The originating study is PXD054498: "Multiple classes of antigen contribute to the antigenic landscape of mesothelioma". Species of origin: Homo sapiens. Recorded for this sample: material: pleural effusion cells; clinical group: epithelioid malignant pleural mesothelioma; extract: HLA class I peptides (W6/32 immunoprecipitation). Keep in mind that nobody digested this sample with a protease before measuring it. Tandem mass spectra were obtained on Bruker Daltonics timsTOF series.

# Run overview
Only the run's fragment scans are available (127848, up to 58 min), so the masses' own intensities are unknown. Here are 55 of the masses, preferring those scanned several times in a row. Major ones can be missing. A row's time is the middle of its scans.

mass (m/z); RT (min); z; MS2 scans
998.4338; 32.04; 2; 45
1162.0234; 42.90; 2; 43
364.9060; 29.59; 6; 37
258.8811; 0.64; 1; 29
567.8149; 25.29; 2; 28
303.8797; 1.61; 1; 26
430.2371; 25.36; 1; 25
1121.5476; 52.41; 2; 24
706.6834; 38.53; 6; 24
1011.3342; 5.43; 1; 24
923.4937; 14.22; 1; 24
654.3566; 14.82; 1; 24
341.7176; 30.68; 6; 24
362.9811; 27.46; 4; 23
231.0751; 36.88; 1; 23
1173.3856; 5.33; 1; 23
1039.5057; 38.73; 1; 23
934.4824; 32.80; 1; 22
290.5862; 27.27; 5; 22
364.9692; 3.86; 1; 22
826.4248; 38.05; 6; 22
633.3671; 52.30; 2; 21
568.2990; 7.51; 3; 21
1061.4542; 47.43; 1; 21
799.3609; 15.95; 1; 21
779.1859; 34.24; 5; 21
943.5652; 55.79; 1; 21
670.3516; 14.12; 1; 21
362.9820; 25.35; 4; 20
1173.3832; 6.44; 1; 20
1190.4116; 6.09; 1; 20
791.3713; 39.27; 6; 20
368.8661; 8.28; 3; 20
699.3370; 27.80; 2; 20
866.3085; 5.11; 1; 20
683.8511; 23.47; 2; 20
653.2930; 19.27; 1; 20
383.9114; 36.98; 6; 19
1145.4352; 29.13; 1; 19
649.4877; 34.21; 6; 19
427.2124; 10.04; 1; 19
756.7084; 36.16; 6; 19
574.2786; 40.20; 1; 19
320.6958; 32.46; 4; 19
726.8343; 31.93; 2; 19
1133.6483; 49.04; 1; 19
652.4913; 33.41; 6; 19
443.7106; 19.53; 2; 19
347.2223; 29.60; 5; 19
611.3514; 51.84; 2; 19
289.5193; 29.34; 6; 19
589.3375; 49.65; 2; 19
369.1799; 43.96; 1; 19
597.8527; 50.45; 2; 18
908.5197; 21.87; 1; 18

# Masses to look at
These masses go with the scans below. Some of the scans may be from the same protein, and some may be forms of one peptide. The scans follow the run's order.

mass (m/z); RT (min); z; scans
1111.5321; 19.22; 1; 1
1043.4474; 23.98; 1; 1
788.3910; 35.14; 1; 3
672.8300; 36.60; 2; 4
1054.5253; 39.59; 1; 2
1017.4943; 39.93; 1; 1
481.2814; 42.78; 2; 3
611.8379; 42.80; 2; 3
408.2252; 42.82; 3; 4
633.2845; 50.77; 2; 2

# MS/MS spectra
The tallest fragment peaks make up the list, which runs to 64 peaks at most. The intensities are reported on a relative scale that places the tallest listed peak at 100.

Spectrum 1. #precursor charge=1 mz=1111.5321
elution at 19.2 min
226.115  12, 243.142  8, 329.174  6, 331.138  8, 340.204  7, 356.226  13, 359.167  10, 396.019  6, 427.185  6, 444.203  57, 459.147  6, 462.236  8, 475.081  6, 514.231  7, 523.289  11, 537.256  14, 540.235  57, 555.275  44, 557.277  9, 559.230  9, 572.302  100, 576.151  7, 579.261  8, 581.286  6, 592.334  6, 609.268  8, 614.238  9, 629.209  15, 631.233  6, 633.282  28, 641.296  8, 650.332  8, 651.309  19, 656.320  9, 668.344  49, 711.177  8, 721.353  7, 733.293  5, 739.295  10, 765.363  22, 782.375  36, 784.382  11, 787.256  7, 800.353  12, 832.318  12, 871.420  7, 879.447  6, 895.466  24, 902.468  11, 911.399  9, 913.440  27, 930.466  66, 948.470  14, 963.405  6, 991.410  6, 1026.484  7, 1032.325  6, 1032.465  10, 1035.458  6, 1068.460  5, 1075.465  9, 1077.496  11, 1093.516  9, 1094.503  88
What each peak is: y4 = 540.24, y5 +K = 668.34, y6 +N = 782.38, y7 +I = 895.47, b4 = 444.20, b5 +K = 572.30, b8 +PNF = 930.47, y5-17 = 651.31, b4-17 = 427.19, b5-17 = 555.28, b7-18 = 765.36, b8-17 = 913.44, a8 = 902.47, parent-18 = 1093.52, parent-17 = 1094.50, internal-NK = 243.14, internal-INK = 356.23, internal-PNF = 359.17
Assignment: SEINKPNFY [0.99]
From: Deoxynucleotidyltransferase terminal-interacting protein 2 (DNTTIP2, Q5QJE6)

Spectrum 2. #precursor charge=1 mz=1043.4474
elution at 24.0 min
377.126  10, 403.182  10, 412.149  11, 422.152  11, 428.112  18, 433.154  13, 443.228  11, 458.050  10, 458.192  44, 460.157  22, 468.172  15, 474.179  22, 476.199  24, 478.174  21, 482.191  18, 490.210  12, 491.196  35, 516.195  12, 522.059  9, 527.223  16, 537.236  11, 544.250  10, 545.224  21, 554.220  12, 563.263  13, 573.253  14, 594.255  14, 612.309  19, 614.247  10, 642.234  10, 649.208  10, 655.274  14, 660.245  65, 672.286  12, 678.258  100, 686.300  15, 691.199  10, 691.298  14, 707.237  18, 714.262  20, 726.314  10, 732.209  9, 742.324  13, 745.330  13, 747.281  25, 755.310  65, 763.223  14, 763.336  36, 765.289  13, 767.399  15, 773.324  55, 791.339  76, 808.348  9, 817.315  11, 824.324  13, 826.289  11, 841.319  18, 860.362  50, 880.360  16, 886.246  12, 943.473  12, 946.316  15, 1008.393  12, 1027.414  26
What each peak is: y7 = 742.32, b5 = 476.20, b7 +SD = 678.26, b8 +I = 791.34, b5-18 = 458.19, b6-18 = 545.22, b7-18 = 660.25, b8-18 = 773.32, b9-18 = 860.36, a8 = 763.34, internal-SSSD = 377.13, internal-SSDI = 403.18
Assignment: AETSSSDISF [0.99]
From: Deoxynucleotidyltransferase terminal-interacting protein 2 (DNTTIP2, Q5QJE6)

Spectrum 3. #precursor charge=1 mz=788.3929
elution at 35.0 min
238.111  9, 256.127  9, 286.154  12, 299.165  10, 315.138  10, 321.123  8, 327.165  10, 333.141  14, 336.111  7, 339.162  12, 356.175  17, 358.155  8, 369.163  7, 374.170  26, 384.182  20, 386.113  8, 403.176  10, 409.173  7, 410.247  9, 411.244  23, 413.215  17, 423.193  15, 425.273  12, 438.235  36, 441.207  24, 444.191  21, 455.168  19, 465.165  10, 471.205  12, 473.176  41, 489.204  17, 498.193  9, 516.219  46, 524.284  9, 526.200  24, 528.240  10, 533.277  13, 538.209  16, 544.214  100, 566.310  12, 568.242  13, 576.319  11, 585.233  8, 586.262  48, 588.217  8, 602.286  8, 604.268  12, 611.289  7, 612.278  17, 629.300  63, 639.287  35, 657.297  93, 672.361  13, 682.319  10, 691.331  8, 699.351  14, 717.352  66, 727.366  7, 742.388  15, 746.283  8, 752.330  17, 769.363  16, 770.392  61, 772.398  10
What each peak is: y6 = 533.28, y8 +PS = 717.35, b3 +APS = 256.13, b4 +A = 327.17, b5 +G = 384.18, b6 +G = 441.21, b7 +C = 544.21, b8 +L = 657.30, y7-18 = 602.29, y8-18 = 699.35, b6-18 = 423.19, b7-18 = 526.20, b8-18 = 639.29, a4 = 299.17, a6 = 413.22, a7 = 516.22, a8 = 629.30, parent-18 = 770.39, internal-PSAGGC = 473.18
Assignment: APSAGGCLL [0.99]
From: mRNA decay activator protein ZFP36L1 (ZFP36L1, Q07352)

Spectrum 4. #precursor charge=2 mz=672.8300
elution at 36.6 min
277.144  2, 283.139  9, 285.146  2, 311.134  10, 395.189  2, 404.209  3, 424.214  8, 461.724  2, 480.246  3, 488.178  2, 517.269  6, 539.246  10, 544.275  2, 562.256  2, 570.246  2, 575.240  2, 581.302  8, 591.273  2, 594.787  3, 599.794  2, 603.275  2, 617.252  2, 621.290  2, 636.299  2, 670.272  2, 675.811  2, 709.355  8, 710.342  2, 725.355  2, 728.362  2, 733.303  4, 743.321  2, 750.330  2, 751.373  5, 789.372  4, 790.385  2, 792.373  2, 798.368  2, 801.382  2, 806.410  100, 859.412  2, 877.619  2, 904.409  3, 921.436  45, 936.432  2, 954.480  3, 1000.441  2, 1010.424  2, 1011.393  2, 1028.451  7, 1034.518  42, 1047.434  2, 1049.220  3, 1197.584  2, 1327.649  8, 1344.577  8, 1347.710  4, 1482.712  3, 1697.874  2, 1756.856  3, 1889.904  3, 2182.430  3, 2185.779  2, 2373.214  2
What each peak is: y4 = 480.25, y5 +T = 581.30, y6 +Q = 709.36, y7 +P = 806.41, y8 +D = 921.44, y9 +L = 1034.52, y10 +Y = 1197.58, b2 +FY = 311.13, b3 +L = 424.21, b4 +D = 539.25, b5 +P = 636.30, b8 +QTA = 936.43, y7-17 = 789.37, y7-17^2 = 395.19, y8-17 = 904.41, a2 = 283.14, y7-17+i = 790.39
Assignment: FYLDPQTASRF [0.99]
From: Laminin subunit alpha-3 (LAMA3, Q16787)

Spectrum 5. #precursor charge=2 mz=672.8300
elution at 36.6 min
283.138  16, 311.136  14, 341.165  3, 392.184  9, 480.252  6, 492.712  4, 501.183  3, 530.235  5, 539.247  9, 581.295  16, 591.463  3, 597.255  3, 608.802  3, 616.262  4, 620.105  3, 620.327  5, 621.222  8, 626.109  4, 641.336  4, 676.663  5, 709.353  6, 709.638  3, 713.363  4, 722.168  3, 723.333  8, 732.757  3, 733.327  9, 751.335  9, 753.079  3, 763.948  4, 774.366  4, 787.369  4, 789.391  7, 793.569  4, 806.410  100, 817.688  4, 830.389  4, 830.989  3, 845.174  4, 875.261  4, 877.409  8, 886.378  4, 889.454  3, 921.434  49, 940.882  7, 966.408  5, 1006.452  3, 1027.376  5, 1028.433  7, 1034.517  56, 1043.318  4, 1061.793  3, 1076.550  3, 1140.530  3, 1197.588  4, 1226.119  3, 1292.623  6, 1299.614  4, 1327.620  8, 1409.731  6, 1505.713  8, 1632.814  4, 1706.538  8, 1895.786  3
Same precursor as scan 4 and at about the same time. The peaks in common include that scan's b4, y4, y5, y6, y7, y8, y9 and y10.
What each peak is: y4 = 480.25, y5 +T = 581.30, y6 +Q = 709.35, y7 +P = 806.41, y8 +D = 921.43, y9 +L = 1034.52, y10 +Y = 1197.59, b2 +FY = 311.14, b4 +LD = 539.25, y3-17 = 392.18, y7-17 = 789.39, b9-17 = 1006.45, a2 = 283.14, internal-PQTASR = 641.34
Assignment: FYLDPQTASRF [0.99]
From: Laminin subunit alpha-3 (LAMA3, Q16787)

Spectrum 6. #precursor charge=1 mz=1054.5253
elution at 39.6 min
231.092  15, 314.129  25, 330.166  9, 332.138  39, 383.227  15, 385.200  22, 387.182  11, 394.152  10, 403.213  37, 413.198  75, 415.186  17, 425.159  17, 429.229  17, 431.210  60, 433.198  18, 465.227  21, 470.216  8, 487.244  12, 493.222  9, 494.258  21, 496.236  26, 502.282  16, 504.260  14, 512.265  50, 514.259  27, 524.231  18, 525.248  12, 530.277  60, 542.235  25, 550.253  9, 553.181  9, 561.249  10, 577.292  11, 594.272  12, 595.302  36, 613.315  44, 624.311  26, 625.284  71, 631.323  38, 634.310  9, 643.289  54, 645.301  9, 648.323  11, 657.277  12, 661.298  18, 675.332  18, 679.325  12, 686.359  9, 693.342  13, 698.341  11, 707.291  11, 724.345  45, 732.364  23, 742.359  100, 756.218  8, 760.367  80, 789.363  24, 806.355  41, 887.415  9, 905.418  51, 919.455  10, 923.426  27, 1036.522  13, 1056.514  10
What each peak is: y4 = 525.25, y5 +V = 624.31, b2 +TE = 231.09, b3 +T = 332.14, b4 +V = 431.21, b5 +V = 530.28, b6 +T = 631.32, b7 +E = 760.37, b8 +Y = 923.43, b4-18 = 413.20, b5-18 = 512.27, b6-18 = 613.32, b7-18 = 742.36, b8-18 = 905.42, a4 = 403.21, a5 = 502.28, a7 = 732.36, parent-18 = 1036.52, internal-ETV = 330.17, internal-TEY = 394.15, internal-ETVV = 429.23, internal-VTEY = 493.22
Assignment: TETVVTEYL [0.99]
From: Eukaryotic translation initiation factor 4 gamma 2 (EIF4G2, P78344)

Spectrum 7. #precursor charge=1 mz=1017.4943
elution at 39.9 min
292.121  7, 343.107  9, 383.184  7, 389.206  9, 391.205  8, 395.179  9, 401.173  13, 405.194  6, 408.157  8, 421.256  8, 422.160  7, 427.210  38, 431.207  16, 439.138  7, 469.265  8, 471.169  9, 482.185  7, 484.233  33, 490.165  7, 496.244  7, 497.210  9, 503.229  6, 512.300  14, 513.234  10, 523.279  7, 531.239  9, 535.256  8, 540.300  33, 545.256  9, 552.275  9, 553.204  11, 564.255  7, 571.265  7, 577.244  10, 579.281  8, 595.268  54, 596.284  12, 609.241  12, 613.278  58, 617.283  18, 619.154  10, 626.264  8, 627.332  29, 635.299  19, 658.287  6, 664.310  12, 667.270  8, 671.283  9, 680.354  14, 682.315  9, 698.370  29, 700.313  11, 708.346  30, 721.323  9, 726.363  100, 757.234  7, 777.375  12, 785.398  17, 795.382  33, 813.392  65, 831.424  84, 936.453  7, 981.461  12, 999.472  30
What each peak is: y2 +SW = 292.12, y5 +TEL = 635.30, y7 +PV = 831.42, b4 = 383.18, b5 +T = 484.23, b6 +E = 613.28, b7 +L = 726.36, b8 +S = 813.39, y5-18 = 617.28, b6-18 = 595.27, b7-18 = 708.35, b8-18 = 795.38, a7 = 698.37, a8 = 785.40, parent-18 = 999.47, internal-EPVT = 427.21, internal-TELS = 431.21, internal-PVTEL = 540.30, internal-PVTELS = 627.33
Assignment: GEPVTELSW [0.90]
From: STAGA complex 65 subunit gamma (SUPT7L, O94864)

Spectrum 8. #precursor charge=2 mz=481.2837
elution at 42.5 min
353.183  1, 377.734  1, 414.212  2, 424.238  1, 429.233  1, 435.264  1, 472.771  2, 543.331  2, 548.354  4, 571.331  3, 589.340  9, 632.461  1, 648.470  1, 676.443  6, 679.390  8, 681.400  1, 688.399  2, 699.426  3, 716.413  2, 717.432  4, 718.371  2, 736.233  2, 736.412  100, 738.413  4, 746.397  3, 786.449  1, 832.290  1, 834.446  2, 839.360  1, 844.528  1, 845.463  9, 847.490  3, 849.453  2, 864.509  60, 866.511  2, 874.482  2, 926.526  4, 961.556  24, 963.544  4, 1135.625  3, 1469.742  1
What each peak is: y3 +LRF = 435.26, y4 +L = 548.35, y5 +M = 679.39, y6 +G = 736.41, y7 +K = 864.51, b4 = 414.21, y7-17 = 847.49, y7-17^2 = 424.24, parent-17^2 = 472.77, parent = 961.56
Assignment: PKGMLLRF [0.99]
From: Eukaryotic translation initiation factor 4 gamma 2 (EIF4G2, P78344)

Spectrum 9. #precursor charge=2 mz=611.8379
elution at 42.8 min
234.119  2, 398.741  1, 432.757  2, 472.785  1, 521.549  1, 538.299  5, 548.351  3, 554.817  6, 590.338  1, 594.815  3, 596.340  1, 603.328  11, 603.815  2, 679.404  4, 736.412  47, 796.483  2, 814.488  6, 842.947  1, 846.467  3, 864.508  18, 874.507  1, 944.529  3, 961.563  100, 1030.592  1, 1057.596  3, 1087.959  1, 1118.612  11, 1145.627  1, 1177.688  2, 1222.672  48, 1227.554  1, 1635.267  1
Relative to scan 8, the neutral mass is about 261.11 Da heavier. Shared peaks include that scan's y4, y6 and y7.
What each peak is: y4 = 548.35, y6 +GM = 736.41, y7 +K = 864.51, y7^2 = 432.76, y8 +P = 961.56, y9^2 +F = 554.82, b9 = 1057.60, y8-17 = 944.53, a2 = 234.12, parent-17^2 = 603.33, parent = 1222.67
Assignment: NFPKGMLLRF [0.99]
From: Eukaryotic translation initiation factor 4 gamma 2 (EIF4G2, P78344)

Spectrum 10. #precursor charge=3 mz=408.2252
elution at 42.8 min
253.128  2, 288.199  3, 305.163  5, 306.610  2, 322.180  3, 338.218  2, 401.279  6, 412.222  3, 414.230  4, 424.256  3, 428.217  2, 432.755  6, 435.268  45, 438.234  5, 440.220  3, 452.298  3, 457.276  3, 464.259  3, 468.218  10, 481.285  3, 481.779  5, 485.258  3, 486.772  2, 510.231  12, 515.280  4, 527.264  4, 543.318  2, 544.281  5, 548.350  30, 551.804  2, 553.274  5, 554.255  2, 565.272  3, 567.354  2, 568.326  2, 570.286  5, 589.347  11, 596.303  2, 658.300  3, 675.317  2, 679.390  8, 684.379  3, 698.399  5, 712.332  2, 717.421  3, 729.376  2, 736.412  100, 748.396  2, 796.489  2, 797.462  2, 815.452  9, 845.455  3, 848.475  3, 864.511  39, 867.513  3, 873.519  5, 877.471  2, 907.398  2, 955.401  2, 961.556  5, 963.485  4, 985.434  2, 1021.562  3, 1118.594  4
The same neutral mass as scan 9, in a different charge state and at about the same time. Shared peaks include scan 9's y4, y6, y7, y7^2 and y8.
What each peak is: y2 +RF = 322.18, y3 +L = 435.27, y4 +L = 548.35, y5 +M = 679.39, y6 +G = 736.41, y7 +K = 864.51, y7^2 = 432.76, y8 +P = 961.56, y8^2 = 481.29, b5 = 544.28, b6 +M = 675.32, y2-17 = 305.16, b5-17 = 527.26, b6-17 = 658.30
Assignment: NFPKGMLLRF [0.99]
From: Eukaryotic translation initiation factor 4 gamma 2 (EIF4G2, P78344)

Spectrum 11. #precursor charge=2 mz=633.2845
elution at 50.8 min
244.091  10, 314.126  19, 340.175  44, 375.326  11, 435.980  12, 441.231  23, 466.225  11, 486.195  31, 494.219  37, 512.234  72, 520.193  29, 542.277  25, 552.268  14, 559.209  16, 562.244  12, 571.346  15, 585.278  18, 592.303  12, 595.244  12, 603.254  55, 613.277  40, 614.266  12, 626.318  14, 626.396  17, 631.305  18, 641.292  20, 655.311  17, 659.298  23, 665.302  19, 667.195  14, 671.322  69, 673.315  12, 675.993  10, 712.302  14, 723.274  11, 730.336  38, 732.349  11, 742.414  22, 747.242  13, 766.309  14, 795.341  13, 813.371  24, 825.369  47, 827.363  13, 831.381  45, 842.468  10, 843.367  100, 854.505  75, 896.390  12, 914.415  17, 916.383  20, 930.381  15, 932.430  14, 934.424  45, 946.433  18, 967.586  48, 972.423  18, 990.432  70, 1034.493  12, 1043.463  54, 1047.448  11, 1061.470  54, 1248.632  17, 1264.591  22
What each peak is: y5 = 595.24, y8 +PLE = 934.42, b5 = 542.28, b6 +E = 671.32, b8 +GD = 843.37, b9 +F = 990.43, b10 +A = 1061.47, b9-18 = 972.42, b10-18 = 1043.46, internal-ETPL = 441.23, internal-PLEGD = 512.23, internal-PLEGDF = 659.30
Assignment: TETPLEGDFAW [0.99]
From: Cyclin-dependent kinase inhibitor 1 (CDKN1A, P38936)

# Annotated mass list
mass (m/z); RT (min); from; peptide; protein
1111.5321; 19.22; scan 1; SEINKPNFY; DNTTIP2
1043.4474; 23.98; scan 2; AETSSSDISF; DNTTIP2
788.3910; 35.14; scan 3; APSAGGCLL; ZFP36L1
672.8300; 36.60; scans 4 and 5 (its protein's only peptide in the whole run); FYLDPQTASRF; LAMA3 (rests on one peptide)
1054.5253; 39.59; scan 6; TETVVTEYL; EIF4G2
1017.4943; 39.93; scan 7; GEPVTELSW; SUPT7L
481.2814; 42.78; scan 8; PKGMLLRF; EIF4G2
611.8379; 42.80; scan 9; NFPKGMLLRF; EIF4G2
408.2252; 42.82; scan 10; NFPKGMLLRF; EIF4G2
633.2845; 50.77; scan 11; TETPLEGDFAW; CDKN1A

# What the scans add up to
- Scans 1 and 2: 2 peptides of Deoxynucleotidyltransferase terminal-interacting protein 2 (DNTTIP2, Q5QJE6). These scans cover residues 186-195 and 253-261 of its 756 residues.
- Scans 6, 8, 9 and 10: 3 peptides of Eukaryotic translation initiation factor 4 gamma 2 (EIF4G2, P78344). These scans cover residues 548-556 and 842-851 of its 907 residues.